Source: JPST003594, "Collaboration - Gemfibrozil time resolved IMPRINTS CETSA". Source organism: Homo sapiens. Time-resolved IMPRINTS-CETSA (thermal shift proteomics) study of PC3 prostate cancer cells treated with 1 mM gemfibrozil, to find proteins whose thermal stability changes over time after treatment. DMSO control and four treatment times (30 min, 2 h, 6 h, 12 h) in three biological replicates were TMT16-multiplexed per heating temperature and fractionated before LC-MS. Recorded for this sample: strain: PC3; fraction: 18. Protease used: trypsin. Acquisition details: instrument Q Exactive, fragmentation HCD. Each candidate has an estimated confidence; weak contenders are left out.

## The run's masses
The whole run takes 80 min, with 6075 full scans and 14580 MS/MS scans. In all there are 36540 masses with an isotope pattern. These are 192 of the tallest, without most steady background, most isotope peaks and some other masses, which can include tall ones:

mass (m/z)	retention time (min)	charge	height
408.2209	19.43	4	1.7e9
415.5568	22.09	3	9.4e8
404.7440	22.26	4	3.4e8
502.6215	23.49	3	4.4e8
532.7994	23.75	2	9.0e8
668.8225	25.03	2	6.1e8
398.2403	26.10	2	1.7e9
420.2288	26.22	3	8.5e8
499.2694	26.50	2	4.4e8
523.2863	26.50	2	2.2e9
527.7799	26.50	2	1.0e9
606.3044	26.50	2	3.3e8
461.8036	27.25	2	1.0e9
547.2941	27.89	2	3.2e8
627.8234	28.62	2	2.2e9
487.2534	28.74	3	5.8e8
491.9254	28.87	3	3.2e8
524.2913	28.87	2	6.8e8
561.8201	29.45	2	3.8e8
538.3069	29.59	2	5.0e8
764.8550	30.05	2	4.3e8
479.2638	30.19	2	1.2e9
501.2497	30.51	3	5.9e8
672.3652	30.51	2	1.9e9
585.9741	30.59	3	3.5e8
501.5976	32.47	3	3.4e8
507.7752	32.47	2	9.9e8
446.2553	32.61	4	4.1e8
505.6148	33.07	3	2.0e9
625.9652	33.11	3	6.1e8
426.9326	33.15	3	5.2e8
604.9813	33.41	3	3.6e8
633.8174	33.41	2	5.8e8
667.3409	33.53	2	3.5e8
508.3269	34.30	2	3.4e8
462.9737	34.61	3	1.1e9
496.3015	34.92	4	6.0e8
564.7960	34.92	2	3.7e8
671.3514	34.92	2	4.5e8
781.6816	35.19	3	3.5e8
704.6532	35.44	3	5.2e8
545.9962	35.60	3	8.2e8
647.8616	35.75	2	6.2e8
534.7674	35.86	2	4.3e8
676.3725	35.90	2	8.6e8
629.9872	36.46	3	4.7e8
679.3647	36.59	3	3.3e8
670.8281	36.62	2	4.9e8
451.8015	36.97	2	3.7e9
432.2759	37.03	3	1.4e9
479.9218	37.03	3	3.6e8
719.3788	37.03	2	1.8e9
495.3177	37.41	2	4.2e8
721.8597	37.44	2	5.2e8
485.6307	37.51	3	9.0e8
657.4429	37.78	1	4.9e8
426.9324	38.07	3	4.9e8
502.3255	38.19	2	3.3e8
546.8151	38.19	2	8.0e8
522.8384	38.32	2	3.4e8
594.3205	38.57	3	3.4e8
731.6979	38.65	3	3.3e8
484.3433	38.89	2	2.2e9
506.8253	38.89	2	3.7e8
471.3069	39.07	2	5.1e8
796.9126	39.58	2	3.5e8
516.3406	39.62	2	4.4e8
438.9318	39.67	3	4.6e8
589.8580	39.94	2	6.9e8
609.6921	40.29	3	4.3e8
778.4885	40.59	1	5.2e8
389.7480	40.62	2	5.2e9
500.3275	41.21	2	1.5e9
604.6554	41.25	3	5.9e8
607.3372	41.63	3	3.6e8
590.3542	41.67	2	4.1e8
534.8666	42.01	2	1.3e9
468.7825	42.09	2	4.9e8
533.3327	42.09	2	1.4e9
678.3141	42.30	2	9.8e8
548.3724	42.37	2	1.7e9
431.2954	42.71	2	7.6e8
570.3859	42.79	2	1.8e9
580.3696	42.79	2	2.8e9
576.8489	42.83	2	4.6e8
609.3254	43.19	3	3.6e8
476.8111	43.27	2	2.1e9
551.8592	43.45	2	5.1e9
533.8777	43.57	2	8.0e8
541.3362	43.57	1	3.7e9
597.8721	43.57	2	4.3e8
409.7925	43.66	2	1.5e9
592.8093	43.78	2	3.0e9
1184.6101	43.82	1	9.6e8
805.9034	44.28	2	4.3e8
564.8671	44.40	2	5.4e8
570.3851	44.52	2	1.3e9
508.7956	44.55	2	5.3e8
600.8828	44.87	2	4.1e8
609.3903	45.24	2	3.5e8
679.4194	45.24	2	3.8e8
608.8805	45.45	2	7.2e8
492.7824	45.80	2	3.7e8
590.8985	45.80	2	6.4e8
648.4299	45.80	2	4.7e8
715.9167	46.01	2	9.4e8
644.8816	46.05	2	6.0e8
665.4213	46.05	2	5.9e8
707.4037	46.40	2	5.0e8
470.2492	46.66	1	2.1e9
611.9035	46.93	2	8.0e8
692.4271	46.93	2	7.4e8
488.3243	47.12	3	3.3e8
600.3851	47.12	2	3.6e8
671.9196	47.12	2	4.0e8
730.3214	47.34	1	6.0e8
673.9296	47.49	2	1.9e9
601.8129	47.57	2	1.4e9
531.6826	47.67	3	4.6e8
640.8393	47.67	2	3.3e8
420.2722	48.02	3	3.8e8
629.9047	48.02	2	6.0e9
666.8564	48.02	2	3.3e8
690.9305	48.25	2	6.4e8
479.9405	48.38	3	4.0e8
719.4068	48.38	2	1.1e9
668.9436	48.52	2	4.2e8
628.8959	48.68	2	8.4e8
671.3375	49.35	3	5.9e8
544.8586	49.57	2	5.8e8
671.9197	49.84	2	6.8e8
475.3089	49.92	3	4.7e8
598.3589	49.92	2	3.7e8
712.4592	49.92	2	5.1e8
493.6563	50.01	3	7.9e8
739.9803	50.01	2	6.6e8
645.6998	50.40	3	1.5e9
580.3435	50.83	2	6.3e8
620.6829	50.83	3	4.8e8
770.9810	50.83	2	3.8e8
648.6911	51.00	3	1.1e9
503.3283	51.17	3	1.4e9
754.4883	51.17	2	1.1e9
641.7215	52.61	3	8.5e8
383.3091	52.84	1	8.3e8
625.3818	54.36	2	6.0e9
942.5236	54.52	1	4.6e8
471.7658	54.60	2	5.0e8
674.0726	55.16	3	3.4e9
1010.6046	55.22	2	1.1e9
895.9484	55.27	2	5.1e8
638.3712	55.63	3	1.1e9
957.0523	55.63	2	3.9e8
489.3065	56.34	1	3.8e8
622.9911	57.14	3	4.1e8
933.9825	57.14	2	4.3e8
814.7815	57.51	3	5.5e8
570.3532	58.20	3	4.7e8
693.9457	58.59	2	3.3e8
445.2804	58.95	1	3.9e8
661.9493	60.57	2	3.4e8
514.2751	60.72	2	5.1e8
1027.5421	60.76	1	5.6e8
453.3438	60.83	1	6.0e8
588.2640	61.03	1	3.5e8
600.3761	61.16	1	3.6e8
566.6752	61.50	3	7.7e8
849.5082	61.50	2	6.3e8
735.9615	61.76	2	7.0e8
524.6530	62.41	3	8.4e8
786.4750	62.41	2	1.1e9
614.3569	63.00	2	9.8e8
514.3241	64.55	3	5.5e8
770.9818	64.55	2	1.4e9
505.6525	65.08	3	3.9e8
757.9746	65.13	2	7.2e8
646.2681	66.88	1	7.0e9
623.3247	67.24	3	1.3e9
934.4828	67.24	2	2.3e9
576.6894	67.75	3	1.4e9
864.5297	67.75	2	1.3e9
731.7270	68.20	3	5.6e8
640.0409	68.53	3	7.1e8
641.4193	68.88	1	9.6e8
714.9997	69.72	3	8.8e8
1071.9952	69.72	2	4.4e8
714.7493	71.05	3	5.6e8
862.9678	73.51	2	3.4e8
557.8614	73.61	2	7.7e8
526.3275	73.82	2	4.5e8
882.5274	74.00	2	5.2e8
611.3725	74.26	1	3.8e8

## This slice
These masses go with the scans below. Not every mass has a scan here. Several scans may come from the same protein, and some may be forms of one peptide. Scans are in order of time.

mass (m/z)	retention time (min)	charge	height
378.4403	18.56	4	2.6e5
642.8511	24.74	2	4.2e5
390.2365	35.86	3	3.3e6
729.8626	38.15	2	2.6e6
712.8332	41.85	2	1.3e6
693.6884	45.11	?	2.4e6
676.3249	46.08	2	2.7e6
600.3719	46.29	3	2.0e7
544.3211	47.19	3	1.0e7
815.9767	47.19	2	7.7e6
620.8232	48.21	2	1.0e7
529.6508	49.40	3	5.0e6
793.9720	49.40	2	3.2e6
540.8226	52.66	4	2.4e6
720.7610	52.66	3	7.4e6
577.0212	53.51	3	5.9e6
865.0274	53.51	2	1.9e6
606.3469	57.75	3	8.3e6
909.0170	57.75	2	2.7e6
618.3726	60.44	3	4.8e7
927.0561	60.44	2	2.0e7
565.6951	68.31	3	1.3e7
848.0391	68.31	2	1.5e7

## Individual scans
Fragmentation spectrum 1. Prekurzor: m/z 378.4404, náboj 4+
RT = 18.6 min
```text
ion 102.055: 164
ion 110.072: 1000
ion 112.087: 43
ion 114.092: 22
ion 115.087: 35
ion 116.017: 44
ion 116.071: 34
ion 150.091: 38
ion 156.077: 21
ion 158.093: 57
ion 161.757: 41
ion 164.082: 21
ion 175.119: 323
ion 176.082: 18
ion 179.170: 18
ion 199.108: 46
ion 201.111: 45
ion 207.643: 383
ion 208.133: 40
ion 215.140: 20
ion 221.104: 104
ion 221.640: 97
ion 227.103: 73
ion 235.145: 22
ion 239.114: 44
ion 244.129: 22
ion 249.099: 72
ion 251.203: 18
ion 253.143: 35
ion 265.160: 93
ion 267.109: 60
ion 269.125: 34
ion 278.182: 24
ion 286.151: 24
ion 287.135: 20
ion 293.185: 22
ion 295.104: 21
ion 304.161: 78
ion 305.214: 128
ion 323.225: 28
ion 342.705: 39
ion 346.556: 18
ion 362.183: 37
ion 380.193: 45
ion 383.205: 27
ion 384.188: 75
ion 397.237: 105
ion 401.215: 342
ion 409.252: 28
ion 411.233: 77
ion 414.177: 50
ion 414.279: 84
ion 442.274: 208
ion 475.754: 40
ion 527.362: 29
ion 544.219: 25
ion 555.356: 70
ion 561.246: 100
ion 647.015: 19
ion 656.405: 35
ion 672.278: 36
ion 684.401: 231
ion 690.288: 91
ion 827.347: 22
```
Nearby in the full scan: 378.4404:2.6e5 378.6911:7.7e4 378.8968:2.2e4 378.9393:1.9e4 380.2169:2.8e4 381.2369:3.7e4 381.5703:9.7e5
Rank 1: (+304.21)-HLEHEC(+57.02)PER
Chance of being right: 0.99
What each peak is: imm E = 102.06; imm H = 110.07; imm R-NH3 = 112.09; y1-NH3 = 158.09; y1 = 175.12; PE-CO internal = 199.11; y3++ = 201.11; b1++ = 221.64; PE internal = 227.10; EH-CO internal = 239.11; EH-H2O internal = 249.10; EH internal = 267.11; b2++ = 278.18; y2-H2O = 286.15; y2-NH3 = 287.14; y2 = 304.16; whole tag = 305.21; b3++ = 342.71; LEH-H2O internal = 362.18; LEH internal = 380.19; y3-H2O = 383.21; y3-NH3 = 384.19; y3 = 401.22; b4++ = 411.23; y6++ = 414.18; a1 = 414.28; b1 = 442.27; b5++ = 475.75; a2 = 527.36; y4-NH3 = 544.22; b2 = 555.36; y4 = 561.25; a3 = 656.41; y5-H2O = 672.28; b3 = 684.40; y5 = 690.29; y6 = 827.35

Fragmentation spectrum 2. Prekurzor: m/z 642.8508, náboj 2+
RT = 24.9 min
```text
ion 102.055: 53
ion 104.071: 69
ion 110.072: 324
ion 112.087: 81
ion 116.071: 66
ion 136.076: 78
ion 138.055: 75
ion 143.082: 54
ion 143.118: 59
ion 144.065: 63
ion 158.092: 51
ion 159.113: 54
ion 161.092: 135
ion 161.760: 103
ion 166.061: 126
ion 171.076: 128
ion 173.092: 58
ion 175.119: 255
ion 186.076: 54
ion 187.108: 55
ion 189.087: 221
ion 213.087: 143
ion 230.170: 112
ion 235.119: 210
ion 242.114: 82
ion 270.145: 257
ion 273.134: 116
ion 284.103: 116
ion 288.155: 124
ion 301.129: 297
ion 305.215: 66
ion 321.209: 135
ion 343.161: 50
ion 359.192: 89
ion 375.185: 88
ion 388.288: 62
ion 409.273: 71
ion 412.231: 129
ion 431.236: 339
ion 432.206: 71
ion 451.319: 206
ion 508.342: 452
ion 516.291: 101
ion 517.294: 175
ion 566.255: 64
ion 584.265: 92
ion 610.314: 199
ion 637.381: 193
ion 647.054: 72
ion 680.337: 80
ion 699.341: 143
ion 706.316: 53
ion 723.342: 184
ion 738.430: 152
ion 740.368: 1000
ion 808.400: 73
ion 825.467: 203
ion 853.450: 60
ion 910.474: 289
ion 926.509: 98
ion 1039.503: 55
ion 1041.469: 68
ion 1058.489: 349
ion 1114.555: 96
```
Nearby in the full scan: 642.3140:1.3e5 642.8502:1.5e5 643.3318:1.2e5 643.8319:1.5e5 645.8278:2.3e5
Rank 1: TSVATSTEGK(+304.21)
Chance of being right: 0.99
What each peak is: imm E = 102.06; a2 = 161.09; b2-H2O = 171.08; b2 = 189.09; b3-H2O = 270.15; b3 = 288.16; whole tag = 305.22; b4 = 359.19; y1 = 451.32; y2 = 508.34; y3 = 637.38; y4 = 738.43; y5 = 825.47; y6 = 926.51

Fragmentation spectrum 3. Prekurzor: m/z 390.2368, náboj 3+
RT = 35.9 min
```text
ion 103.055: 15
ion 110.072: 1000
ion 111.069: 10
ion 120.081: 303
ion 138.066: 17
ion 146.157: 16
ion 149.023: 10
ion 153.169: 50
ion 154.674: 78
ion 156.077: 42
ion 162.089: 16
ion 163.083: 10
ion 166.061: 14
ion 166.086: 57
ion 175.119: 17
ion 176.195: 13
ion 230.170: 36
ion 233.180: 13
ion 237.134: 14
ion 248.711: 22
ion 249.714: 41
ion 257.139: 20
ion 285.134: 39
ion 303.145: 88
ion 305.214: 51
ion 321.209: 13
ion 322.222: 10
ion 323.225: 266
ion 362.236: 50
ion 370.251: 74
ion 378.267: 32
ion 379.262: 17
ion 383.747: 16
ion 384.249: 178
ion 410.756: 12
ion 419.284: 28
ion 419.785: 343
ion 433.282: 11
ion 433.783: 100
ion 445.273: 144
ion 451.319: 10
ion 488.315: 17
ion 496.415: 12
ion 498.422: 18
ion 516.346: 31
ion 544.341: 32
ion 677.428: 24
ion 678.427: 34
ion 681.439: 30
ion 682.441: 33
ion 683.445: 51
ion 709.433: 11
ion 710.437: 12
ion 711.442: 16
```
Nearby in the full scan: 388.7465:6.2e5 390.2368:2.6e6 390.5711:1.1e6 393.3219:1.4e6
Rank 1: not identified

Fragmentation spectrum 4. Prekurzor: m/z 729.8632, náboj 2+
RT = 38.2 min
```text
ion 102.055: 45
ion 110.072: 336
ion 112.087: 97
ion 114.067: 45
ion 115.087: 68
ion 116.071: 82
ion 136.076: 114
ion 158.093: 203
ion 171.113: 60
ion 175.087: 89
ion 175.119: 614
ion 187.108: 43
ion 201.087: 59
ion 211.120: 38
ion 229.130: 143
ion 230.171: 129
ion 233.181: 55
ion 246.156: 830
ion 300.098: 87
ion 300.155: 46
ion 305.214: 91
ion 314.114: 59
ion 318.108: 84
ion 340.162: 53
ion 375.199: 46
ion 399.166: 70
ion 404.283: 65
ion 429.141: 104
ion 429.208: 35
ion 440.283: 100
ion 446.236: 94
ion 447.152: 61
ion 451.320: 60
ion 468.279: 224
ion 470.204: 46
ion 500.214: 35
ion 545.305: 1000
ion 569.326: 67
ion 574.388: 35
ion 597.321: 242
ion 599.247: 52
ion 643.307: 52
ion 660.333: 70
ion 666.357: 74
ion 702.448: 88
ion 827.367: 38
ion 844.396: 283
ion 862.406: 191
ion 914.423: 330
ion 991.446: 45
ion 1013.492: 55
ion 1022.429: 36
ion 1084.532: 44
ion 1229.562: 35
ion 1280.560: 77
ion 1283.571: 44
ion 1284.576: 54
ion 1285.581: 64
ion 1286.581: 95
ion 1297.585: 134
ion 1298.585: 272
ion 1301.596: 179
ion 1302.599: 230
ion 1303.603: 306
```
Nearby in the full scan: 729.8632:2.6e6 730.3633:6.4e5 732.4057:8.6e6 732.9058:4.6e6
Rank 1: (+304.21)-YEW(+15.99)DVAEAR
Chance of being right: 0.90
What each peak is: imm E = 102.06; imm R-NH3 = 112.09; imm Y = 136.08; y1-NH3 = 158.09; VA internal = 171.11; y1 = 175.12; AE internal = 201.09; y2-NH3 = 229.13; y2 = 246.16; VAE internal = 300.16; whole tag = 305.21; W(+15.99)D internal = 318.11; y3 = 375.20; EW(+15.99)D-H2O internal = 429.14; y4-NH3 = 429.21; a1 = 440.28; y4 = 446.24; EW(+15.99)D internal = 447.15; b1 = 468.28; y5 = 545.31; a2 = 569.33; b2 = 597.32; y6-NH3 = 643.31; y6 = 660.33; y7-H2O = 844.40; y7 = 862.41; b4 = 914.42; y8 = 991.45; b5 = 1013.49; b6 = 1084.53

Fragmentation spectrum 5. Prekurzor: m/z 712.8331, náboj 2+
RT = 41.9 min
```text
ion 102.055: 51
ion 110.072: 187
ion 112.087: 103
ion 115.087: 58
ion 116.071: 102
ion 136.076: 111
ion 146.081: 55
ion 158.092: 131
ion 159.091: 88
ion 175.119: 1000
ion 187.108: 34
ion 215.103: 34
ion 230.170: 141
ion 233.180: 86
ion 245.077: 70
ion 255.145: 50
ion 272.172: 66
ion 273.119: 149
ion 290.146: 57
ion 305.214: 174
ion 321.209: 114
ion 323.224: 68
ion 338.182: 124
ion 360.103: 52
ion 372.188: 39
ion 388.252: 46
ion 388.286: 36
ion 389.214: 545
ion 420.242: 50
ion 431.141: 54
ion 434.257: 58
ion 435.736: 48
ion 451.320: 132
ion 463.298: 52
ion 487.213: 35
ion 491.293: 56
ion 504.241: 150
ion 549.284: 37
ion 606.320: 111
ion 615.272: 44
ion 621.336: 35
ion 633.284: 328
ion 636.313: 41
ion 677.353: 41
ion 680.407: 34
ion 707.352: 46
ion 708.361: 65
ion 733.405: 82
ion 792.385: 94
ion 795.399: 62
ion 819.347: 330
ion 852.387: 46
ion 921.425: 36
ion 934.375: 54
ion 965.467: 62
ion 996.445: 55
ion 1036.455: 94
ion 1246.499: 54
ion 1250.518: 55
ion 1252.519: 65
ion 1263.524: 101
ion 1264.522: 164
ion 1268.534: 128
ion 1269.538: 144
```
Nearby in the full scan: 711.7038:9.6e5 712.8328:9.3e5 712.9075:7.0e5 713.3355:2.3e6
Rank 1: (+304.21)-WDADEDVDR
Chance of being right: 0.99
What each peak is: imm E = 102.06; imm R-NH3 = 112.09; y1-NH3 = 158.09; imm W = 159.09; y1 = 175.12; DV-CO internal = 187.11; DV internal = 215.10; DE internal = 245.08; y2-NH3 = 273.12; y2 = 290.15; whole tag = 305.21; DED internal = 360.10; y3-NH3 = 372.19; y3 = 389.21; DADE internal = 431.14; a1 = 463.30; y4-NH3 = 487.21; b1 = 491.29; y4 = 504.24; b2 = 606.32; y5-H2O = 615.27; y5 = 633.28; b3 = 677.35; b4 = 792.39; y7 = 819.35; b5 = 921.43; y8 = 934.38; b6 = 1036.46

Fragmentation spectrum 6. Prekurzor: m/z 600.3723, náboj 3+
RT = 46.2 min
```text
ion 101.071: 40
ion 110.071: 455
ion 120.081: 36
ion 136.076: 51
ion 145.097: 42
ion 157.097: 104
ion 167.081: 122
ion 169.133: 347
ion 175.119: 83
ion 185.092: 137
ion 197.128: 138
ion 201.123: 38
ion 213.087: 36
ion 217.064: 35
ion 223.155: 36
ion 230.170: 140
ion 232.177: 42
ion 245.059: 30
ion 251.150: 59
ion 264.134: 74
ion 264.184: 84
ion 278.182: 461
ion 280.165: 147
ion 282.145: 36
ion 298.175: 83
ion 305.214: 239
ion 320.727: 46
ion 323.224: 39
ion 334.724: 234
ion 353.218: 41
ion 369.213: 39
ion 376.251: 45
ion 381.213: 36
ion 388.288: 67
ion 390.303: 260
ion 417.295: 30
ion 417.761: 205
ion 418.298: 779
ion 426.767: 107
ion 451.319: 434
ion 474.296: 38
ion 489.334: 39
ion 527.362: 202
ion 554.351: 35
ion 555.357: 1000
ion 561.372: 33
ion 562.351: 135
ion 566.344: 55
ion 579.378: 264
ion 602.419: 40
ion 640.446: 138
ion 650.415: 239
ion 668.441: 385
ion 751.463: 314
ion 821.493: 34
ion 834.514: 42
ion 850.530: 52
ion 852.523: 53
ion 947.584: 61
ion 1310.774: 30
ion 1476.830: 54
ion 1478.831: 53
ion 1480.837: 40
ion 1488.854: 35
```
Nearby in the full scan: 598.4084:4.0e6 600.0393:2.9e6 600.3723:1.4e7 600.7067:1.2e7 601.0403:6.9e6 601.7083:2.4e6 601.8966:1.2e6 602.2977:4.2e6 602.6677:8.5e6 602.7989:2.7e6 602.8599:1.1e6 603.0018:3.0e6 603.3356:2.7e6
Rank 1: (+304.21)-IHLPSPVTAQK(+304.21)
Chance of being right: 0.99
What each peak is: imm Q = 101.07; imm H = 110.07; PS-CO internal = 157.10; PS-H2O internal = 167.08; PV-CO internal = 169.13; PS internal = 185.09; PV internal = 197.13; VT internal = 201.12; HL-CO internal = 223.16; HL internal = 251.15; PSP-H2O internal = 264.13; b2++ = 278.18; LPS-H2O internal = 280.17; PSP internal = 282.15; LPS internal = 298.18; whole tag = 305.21; b3++ = 334.72; PVTA internal = 369.21; PSPV internal = 381.21; a1 = 390.30; b5-H2O++ = 417.76; b1 = 418.30; b5++ = 426.77; y1 = 451.32; y6++ = 474.30; a2 = 527.36; b2 = 555.36; y2-NH3 = 562.35; y2 = 579.38; a3 = 640.45; y3 = 650.42; b3 = 668.44; y4 = 751.46; b5-H2O = 834.51; y5 = 850.53; b5 = 852.52; y6 = 947.58

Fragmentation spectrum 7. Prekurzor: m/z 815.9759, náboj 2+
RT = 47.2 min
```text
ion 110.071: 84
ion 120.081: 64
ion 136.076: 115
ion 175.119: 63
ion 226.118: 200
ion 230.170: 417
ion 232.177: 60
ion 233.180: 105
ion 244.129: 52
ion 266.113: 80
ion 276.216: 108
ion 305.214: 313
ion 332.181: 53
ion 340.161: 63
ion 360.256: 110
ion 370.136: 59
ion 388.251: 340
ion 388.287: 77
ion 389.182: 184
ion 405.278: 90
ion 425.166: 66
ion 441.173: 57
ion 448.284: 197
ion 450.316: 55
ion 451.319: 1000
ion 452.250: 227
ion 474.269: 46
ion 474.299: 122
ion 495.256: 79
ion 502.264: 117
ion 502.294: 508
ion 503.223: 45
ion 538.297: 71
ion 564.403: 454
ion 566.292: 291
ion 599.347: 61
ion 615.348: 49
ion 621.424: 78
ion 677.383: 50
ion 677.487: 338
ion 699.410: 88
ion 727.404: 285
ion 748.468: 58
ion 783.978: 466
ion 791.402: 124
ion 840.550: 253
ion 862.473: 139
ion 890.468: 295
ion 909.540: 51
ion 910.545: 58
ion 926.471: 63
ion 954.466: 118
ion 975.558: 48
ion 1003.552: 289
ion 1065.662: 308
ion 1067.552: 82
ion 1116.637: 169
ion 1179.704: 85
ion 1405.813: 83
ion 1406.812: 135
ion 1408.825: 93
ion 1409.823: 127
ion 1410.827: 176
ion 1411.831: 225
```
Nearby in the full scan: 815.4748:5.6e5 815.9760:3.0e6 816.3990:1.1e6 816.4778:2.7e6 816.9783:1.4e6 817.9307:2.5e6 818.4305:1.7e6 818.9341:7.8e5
Rank 1: (+304.21)-M(+15.99)NPQYLIK(+304.21)
Chance of being right: 0.99
What each peak is: imm Y = 136.08; whole tag = 305.21; NPQ internal = 340.16; PQY internal = 389.18; y1 = 451.32; b1 = 452.25; PQYL internal = 502.26; b2-CH4SO = 502.29; NPQY internal = 503.22; a2 = 538.30; y2 = 564.40; b2 = 566.29; b3-CH4SO = 599.35; PQYLI internal = 615.35; y3 = 677.49; b4-CH4SO = 727.40; parent-CH4SO++ = 783.98; b4 = 791.40; y4 = 840.55; b5-CH4SO = 890.47; a5 = 926.47; b5 = 954.47; b6-CH4SO = 1003.55; y6 = 1065.66; b6 = 1067.55; b7-CH4SO = 1116.64; y7 = 1179.70

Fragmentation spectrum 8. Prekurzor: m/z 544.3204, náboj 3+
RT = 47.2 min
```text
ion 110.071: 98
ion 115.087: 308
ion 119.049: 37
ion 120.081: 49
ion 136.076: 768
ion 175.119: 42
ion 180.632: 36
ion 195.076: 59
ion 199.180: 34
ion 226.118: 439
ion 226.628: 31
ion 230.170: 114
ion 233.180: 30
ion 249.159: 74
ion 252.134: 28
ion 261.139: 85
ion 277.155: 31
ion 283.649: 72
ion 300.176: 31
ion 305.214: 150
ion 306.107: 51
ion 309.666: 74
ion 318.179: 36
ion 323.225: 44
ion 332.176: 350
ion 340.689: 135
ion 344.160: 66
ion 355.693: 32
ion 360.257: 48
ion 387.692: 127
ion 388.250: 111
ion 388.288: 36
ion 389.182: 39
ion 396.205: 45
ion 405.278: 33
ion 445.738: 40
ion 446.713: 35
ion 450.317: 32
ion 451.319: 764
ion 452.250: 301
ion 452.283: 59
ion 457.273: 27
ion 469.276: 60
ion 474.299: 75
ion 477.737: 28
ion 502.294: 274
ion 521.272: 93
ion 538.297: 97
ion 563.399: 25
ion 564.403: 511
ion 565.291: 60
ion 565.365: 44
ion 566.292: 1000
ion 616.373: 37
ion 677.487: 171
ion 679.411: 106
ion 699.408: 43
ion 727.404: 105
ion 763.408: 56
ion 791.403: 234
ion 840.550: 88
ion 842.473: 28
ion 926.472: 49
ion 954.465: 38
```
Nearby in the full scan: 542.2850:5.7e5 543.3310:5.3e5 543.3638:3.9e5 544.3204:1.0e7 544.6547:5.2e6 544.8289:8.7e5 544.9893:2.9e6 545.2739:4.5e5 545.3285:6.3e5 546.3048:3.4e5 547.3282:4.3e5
Same neutral mass as scan 7, at another charge and at about the same time. Recurring here: scan 7's b1, b2, b4, b5, y1, y2, y3 and y4.
Rank 1: (+304.21)-M(+15.99)NPQYLIK(+304.21)
Chance of being right: 0.99
What each peak is: imm Y = 136.08; PQ internal = 226.12; YL-CO internal = 249.16; YL internal = 277.16; whole tag = 305.21; PQY internal = 389.18; y1 = 451.32; b1 = 452.25; b2-CH4SO = 502.29; a2 = 538.30; y2 = 564.40; b2 = 566.29; y3 = 677.49; b4-CH4SO = 727.40; a4 = 763.41; b4 = 791.40; y4 = 840.55; a5 = 926.47; b5 = 954.47

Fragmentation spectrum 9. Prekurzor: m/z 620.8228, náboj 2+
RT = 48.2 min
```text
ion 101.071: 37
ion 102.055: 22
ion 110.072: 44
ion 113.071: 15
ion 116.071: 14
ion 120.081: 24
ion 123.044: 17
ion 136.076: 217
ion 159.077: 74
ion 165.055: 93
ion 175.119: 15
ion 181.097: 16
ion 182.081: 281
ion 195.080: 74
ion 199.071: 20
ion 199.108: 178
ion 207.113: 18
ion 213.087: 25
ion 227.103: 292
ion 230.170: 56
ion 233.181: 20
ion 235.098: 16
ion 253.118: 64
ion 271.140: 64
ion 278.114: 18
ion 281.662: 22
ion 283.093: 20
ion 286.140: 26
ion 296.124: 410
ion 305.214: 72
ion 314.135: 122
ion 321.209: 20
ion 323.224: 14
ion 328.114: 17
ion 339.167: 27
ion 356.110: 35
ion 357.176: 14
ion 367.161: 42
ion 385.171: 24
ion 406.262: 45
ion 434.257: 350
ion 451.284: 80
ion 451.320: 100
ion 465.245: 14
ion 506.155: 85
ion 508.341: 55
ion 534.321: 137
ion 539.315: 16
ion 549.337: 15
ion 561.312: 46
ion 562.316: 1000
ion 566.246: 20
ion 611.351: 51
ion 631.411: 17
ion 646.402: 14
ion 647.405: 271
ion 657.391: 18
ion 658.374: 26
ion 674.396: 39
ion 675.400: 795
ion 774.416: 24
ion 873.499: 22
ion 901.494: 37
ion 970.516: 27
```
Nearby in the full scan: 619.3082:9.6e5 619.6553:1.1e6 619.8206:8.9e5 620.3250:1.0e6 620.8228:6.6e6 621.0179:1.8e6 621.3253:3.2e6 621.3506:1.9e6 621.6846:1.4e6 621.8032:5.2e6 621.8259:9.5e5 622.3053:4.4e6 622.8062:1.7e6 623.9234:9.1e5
Rank 1: (+304.21)-EQLPESAY
Chance of being right: 0.99
What each peak is: imm Q = 101.07; imm E = 102.06; imm Y = 136.08; SA internal = 159.08; y1 = 182.08; PE-CO internal = 199.11; PE internal = 227.10; y2 = 253.12; PES-H2O internal = 296.12; whole tag = 305.21; PES internal = 314.14; PESA internal = 385.17; a1 = 406.26; b1 = 434.26; a2 = 534.32; b2 = 562.32; y5 = 566.25; a3 = 647.41; b3-H2O = 657.39; b3-NH3 = 658.37; b3 = 675.40; a5 = 873.50; b5 = 901.49; b6-H2O = 970.52

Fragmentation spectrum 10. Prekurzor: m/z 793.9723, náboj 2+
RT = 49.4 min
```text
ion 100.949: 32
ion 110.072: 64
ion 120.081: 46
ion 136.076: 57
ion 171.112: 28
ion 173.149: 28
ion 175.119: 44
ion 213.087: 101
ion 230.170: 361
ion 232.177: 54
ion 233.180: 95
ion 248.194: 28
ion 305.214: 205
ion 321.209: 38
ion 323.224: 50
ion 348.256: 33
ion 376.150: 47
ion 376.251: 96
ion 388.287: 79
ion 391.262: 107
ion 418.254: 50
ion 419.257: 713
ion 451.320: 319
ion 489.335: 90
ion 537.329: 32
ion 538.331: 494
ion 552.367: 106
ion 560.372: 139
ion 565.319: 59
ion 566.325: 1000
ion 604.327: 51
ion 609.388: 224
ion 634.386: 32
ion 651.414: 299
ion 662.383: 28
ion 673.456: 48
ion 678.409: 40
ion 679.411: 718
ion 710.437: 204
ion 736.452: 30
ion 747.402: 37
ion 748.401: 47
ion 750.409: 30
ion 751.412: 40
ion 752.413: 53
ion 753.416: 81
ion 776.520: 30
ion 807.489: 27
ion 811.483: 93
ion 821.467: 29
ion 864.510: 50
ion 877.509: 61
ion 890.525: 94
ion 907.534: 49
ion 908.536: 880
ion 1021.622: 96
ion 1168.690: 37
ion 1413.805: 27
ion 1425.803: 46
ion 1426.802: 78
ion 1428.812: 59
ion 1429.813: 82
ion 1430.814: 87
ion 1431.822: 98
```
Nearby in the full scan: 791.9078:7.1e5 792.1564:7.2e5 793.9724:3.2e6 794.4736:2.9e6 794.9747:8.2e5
Rank 1: (+304.21)-NFLPTTGTK(+304.21)
Chance of being right: 0.99
What each peak is: imm F = 120.08; whole tag = 305.21; a1 = 391.26; b1 = 419.26; y1 = 451.32; a2 = 538.33; y2 = 552.37; b2 = 566.33; y3 = 609.39; a3 = 651.41; b3-NH3 = 662.38; b3 = 679.41; y4 = 710.44; y5 = 811.48; b5 = 877.51; y6-H2O = 890.53; y6 = 908.54; y7 = 1021.62; y8 = 1168.69

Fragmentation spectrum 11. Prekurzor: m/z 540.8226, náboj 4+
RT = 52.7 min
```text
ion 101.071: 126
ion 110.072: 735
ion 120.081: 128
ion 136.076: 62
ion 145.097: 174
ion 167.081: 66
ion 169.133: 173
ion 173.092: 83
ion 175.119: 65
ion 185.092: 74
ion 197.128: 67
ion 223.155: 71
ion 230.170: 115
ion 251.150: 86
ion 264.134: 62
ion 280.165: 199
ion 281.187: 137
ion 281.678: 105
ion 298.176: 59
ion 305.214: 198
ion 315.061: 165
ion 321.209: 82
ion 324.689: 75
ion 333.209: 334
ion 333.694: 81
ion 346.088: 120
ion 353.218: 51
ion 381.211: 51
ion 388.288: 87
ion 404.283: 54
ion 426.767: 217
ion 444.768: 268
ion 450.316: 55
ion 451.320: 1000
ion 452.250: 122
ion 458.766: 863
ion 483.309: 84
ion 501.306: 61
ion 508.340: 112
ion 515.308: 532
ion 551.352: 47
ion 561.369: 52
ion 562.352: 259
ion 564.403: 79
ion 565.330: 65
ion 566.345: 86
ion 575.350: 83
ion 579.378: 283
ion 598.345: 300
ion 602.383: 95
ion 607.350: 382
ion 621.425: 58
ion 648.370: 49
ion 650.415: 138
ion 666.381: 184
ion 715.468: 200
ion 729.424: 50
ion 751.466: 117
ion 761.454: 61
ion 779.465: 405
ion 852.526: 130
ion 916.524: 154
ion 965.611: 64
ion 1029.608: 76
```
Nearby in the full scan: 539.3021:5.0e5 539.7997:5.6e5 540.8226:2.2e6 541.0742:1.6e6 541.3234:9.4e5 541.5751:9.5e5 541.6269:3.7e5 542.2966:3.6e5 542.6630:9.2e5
Compared with scan 6, the neutral mass is about 361.17 Da heavier. Recurring here: scan 6's y1, y2, y3 and y4. Shifted by that mass, divided by the ion's charge: scan 6's b1 to 779.47 (b4 here), b2 to 916.52 (b5 here), b2++ to 458.77 (b5++ here), b3 to 1029.61 (b6 here), b3++ to 515.31 (b6++ here).
Rank 1: (+304.21)-M(+15.99)ITIHLPSPVTAQK(+304.21)
Chance of being right: 0.99
What each peak is: imm Q = 101.07; imm H = 110.07; TA-CO internal = 145.10; PS-H2O internal = 167.08; PV-CO internal = 169.13; TA internal = 173.09; PS internal = 185.09; PV internal = 197.13; IH-CO internal = 223.16; IH internal = 251.15; LPS-H2O internal = 280.17; y2-NH3++ = 281.68; LPS internal = 298.18; whole tag = 305.21; PSPV internal = 381.21; y1 = 451.32; b1 = 452.25; b5++ = 458.77; b6++ = 515.31; y2-H2O = 561.37; y2-NH3 = 562.35; b2 = 565.33; y2 = 579.38; b8-H2O++ = 598.35; b3-CH4SO = 602.38; b8++ = 607.35; b3-H2O = 648.37; y3 = 650.42; b3 = 666.38; b4-CH4SO = 715.47; y4 = 751.47; b4-H2O = 761.45; b4 = 779.47; b5-CH4SO = 852.53; b5 = 916.52; b6-CH4SO = 965.61; b6 = 1029.61

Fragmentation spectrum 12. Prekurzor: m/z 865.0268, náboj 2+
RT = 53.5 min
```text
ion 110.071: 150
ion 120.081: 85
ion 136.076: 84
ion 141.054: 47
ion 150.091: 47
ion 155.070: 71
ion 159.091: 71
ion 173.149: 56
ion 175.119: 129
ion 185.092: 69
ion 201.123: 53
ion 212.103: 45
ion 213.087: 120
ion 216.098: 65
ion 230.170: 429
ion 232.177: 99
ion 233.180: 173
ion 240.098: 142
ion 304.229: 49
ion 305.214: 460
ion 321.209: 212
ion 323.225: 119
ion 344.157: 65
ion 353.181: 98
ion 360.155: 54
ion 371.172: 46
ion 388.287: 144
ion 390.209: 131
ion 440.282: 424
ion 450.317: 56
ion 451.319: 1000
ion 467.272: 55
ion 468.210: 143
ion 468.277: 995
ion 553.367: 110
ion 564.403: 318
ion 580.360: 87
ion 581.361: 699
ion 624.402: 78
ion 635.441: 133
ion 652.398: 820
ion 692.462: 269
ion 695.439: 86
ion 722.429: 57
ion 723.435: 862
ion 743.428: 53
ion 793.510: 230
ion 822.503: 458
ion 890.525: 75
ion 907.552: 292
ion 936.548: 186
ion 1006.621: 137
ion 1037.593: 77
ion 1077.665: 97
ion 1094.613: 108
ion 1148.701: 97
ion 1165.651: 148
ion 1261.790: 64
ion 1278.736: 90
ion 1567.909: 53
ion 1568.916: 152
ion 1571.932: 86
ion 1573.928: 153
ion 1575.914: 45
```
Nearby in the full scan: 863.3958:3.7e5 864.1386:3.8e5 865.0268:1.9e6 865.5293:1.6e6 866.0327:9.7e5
Rank 1: (+304.21)-YLAAVNTGAIK(+304.21)
Chance of being right: 0.99
What each peak is: imm Y = 136.08; NT internal = 216.10; whole tag = 305.21; NTGA internal = 344.16; a1 = 440.28; y1 = 451.32; b1 = 468.28; a2 = 553.37; y2 = 564.40; b2 = 581.36; a3 = 624.40; y3 = 635.44; b3 = 652.40; y4 = 692.46; a4 = 695.44; b4 = 723.44; y5 = 793.51; b5 = 822.50; y6-NH3 = 890.53; y6 = 907.55; b6 = 936.55; y7 = 1006.62; b7 = 1037.59; y8 = 1077.67; b8 = 1094.61; y9 = 1148.70; b9 = 1165.65; y10 = 1261.79; b10 = 1278.74

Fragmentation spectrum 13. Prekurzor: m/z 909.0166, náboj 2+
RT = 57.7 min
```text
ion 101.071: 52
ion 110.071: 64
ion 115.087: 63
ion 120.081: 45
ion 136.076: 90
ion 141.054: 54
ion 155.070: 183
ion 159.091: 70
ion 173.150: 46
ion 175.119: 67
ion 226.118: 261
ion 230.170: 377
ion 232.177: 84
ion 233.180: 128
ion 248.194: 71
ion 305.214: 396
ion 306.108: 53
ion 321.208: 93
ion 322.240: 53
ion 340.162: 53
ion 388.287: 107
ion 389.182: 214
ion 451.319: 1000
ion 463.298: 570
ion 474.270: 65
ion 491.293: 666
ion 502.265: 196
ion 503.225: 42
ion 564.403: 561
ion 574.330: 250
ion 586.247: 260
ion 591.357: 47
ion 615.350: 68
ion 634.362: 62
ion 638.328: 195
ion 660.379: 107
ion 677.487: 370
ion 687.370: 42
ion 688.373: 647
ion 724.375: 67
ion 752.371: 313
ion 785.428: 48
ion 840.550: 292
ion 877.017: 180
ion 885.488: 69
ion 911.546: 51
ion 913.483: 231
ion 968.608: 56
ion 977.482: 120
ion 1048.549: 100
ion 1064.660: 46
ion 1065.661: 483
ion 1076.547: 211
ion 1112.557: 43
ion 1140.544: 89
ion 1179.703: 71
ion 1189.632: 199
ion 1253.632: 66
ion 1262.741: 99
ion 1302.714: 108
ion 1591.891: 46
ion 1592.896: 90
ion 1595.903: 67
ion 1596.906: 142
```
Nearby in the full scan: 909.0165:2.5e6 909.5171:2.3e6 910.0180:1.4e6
Relative to scan 8, the neutral mass is about 186.08 Da heavier. The peaks in common include scan 8's y1, y2, y3 and y4. Shifted by that mass: that scan's b1 to 638.33 (b2 here), b2 to 752.37 (b3 here), b4 to 977.48 (b5 here), b5 to 1140.54 (b6 here).
Rank 1: (+304.21)-WM(+15.99)NPQYLIK(+304.21)
Chance of being right: 0.99
What each peak is: imm Q = 101.07; imm Y = 136.08; imm W = 159.09; PQ internal = 226.12; whole tag = 305.21; NPQ internal = 340.16; PQY internal = 389.18; y1 = 451.32; a1 = 463.30; b1 = 491.29; PQYL internal = 502.27; NPQY internal = 503.23; y2 = 564.40; b2-CH4SO = 574.33; PQYLI internal = 615.35; b2 = 638.33; y3 = 677.49; b3-CH4SO = 688.37; a3 = 724.38; b3 = 752.37; b4-CH4SO = 785.43; y4 = 840.55; parent-CH4SO++ = 877.02; b5-CH4SO = 913.48; y5 = 968.61; b5 = 977.48; y6 = 1065.66; b6-CH4SO = 1076.55; a6 = 1112.56; b6 = 1140.54; y7 = 1179.70; b7-CH4SO = 1189.63; b7 = 1253.63; y8-CH4SO = 1262.74; b8-CH4SO = 1302.71

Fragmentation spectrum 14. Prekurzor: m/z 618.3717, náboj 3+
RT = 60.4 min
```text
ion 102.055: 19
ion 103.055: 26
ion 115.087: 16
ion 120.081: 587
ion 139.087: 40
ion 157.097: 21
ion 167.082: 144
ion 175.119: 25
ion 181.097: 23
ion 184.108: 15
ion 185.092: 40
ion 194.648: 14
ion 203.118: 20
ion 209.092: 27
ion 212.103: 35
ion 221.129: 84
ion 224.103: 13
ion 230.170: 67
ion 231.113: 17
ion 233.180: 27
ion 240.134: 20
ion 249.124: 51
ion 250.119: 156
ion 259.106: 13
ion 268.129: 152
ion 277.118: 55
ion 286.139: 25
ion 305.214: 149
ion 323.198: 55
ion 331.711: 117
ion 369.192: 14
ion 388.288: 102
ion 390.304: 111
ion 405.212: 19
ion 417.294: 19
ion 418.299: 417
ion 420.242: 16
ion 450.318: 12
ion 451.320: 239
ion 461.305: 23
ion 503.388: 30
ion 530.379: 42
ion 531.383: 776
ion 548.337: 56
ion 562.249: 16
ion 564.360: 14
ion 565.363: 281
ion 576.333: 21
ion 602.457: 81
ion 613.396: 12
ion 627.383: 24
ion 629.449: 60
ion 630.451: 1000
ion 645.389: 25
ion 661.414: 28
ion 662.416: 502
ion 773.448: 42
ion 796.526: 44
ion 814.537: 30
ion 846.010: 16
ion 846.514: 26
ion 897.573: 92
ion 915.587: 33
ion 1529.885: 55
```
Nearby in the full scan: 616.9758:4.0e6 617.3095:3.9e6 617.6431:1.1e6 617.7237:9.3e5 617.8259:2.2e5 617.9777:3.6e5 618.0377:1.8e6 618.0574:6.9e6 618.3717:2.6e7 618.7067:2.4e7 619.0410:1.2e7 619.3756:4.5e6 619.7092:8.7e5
Rank 1: (+304.21)-ILVPSTFEPNK(+304.21)
Chance of being right: 0.99
What each peak is: imm E = 102.06; imm F = 120.08; PS-CO internal = 157.10; PS-H2O internal = 167.08; PN-CO internal = 184.11; PS internal = 185.09; PN internal = 212.10; TF-CO internal = 221.13; TF-H2O internal = 231.11; TF internal = 249.12; FE-H2O internal = 259.11; PST-H2O internal = 268.13; FE internal = 277.12; PST internal = 286.14; whole tag = 305.21; y3-NH3++ = 323.20; y3++ = 331.71; a1 = 390.30; b1 = 418.30; y1 = 451.32; a2 = 503.39; b2 = 531.38; y2-NH3 = 548.34; PSTFE internal = 562.25; y2 = 565.36; a3 = 602.46; b3 = 630.45; y3-NH3 = 645.39; y3 = 662.42; y4-H2O = 773.45; b5-H2O = 796.53; b5 = 814.54; b6-H2O = 897.57; b6 = 915.59

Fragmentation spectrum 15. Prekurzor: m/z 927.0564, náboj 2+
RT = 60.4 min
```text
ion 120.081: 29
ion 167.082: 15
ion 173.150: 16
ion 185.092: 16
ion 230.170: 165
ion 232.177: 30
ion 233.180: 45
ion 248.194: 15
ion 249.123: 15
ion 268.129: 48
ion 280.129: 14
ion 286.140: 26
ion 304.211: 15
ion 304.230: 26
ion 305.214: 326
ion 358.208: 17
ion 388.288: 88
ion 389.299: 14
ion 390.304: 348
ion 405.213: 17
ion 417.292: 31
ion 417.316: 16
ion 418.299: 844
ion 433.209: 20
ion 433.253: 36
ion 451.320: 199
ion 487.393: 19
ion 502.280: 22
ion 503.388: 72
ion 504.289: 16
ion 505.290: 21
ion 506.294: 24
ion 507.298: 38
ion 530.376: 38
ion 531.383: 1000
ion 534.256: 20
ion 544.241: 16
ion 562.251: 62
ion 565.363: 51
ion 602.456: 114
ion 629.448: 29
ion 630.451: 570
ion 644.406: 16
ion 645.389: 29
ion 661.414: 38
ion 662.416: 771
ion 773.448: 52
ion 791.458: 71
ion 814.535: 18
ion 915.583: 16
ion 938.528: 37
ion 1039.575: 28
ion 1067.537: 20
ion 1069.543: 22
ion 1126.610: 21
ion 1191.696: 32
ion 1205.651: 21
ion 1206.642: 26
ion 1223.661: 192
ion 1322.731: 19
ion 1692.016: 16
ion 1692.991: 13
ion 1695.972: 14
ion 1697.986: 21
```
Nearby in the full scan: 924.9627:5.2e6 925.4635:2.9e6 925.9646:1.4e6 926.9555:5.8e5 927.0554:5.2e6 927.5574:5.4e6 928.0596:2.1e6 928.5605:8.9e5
The same neutral mass as scan 14, in a different charge state and at about the same time. Shared peaks include scan 14's b1, b2, b3, b5, b6, y1, y2 and y3.
Rank 1: (+304.21)-ILVPSTFEPNK(+304.21)
Chance of being right: 0.99
What each peak is: imm F = 120.08; PS-H2O internal = 167.08; PS internal = 185.09; TF internal = 249.12; PST-H2O internal = 268.13; PST internal = 286.14; whole tag = 305.21; a1 = 390.30; b1 = 418.30; PSTF internal = 433.21; y1 = 451.32; a2 = 503.39; b2 = 531.38; PSTFE internal = 562.25; y2 = 565.36; a3 = 602.46; b3 = 630.45; y3-H2O = 644.41; y3-NH3 = 645.39; y3 = 662.42; y4-H2O = 773.45; y4 = 791.46; b5 = 814.54; b6 = 915.58; y5 = 938.53; y6 = 1039.58; y7 = 1126.61; b8 = 1191.70; y8-H2O = 1205.65; y8-NH3 = 1206.64; y8 = 1223.66; y9 = 1322.73

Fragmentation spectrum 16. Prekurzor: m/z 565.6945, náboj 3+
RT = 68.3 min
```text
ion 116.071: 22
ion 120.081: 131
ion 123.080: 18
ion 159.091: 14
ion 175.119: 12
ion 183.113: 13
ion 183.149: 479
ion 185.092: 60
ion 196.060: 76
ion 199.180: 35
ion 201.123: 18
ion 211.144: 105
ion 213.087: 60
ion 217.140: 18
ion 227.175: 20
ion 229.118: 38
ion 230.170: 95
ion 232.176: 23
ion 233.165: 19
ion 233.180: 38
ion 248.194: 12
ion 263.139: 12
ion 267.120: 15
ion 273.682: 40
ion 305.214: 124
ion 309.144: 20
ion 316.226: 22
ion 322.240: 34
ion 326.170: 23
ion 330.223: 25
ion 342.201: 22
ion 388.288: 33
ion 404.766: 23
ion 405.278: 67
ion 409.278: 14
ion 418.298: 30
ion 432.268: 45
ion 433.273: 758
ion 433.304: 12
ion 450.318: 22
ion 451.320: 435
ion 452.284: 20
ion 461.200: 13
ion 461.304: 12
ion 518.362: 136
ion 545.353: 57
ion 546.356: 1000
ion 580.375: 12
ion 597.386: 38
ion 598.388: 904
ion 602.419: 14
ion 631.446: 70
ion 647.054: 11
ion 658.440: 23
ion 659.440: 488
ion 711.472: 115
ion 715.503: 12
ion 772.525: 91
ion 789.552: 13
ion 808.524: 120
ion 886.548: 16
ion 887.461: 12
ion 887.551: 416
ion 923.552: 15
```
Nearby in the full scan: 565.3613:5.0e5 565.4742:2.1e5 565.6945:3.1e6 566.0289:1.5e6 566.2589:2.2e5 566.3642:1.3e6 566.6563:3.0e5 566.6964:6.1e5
Rank 1: (+304.21)-QLILDPIFK(+304.21)
Chance of being right: 0.99
What each peak is: imm F = 120.08; PI-CO internal = 183.15; DP-CO internal = 185.09; LI-CO internal = 199.18; LD-CO internal = 201.12; PI internal = 211.14; DP internal = 213.09; LI internal = 227.18; LD internal = 229.12; whole tag = 305.21; LDP internal = 326.17; ILD internal = 342.20; y4++ = 404.77; a1 = 405.28; b1 = 433.27; y1 = 451.32; a2 = 518.36; b2 = 546.36; y2-H2O = 580.38; y2 = 598.39; a3 = 631.45; b3 = 659.44; y3 = 711.47; b4 = 772.53; y4 = 808.52; b5 = 887.55; y5 = 923.55

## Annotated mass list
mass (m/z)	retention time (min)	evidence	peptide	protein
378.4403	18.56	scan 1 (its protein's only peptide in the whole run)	(+304.21)-HLEHEC(+57.02)PER	TRAF2 (rests on one peptide)
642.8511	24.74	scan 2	TSVATSTEGK(+304.21)	BOD1L1
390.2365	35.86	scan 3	unknown	-
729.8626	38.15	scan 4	(+304.21)-YEW(+15.99)DVAEAR	EEF2
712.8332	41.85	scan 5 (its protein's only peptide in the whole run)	(+304.21)-WDADEDVDR	GID4 (rests on one peptide)
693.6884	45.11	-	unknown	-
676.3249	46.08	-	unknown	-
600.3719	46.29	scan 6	(+304.21)-IHLPSPVTAQK(+304.21)	EEF2
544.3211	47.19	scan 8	(+304.21)-M(+15.99)NPQYLIK(+304.21)	CAPN2
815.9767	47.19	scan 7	(+304.21)-M(+15.99)NPQYLIK(+304.21)	CAPN2
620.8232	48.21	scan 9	(+304.21)-EQLPESAY	PSMD8
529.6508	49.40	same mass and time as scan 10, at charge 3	(+304.21)-NFLPTTGTK(+304.21)	PSMD8
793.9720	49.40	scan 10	(+304.21)-NFLPTTGTK(+304.21)	PSMD8
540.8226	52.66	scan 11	(+304.21)-M(+15.99)ITIHLPSPVTAQK(+304.21)	EEF2
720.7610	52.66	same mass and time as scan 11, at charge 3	(+304.21)-M(+15.99)ITIHLPSPVTAQK(+304.21)	EEF2
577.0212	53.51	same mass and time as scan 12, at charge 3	(+304.21)-YLAAVNTGAIK(+304.21)	BOD1L1
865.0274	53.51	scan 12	(+304.21)-YLAAVNTGAIK(+304.21)	BOD1L1
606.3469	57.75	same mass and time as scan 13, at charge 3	(+304.21)-WM(+15.99)NPQYLIK(+304.21)	CAPN2
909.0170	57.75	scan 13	(+304.21)-WM(+15.99)NPQYLIK(+304.21)	CAPN2
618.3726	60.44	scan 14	(+304.21)-ILVPSTFEPNK(+304.21)	CAPN2
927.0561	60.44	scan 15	(+304.21)-ILVPSTFEPNK(+304.21)	CAPN2
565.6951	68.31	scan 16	(+304.21)-QLILDPIFK(+304.21)	EEF2
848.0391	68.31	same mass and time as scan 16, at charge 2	(+304.21)-QLILDPIFK(+304.21)	EEF2

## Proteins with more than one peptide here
- Scans 2 and 12: 2 peptides of Biorientation of chromosomes in cell division protein 1-like 1 (BOD1L1, Q8NFC6). These scans cover residues 1515-1524 and 2525-2535 of its 3051 residues.
- Scans 4, 6, 11 and 16: 4 peptides of Elongation factor 2 (EEF2, P13639). These scans cover residues 291-299, 353-366 and 639-647 of its 858 residues.
- Scans 7, 8, 13, 14 and 15: 3 peptides of Calpain-2 catalytic subunit (CAPN2, P17655). These scans cover residues 382-390 and 483-493 of its 700 residues.
- Scans 9 and 10: 2 peptides of 26S proteasome non-ATPase regulatory subunit 8 (PSMD8, P48556). These scans cover residues 127-135 and 180-187 of its 350 residues.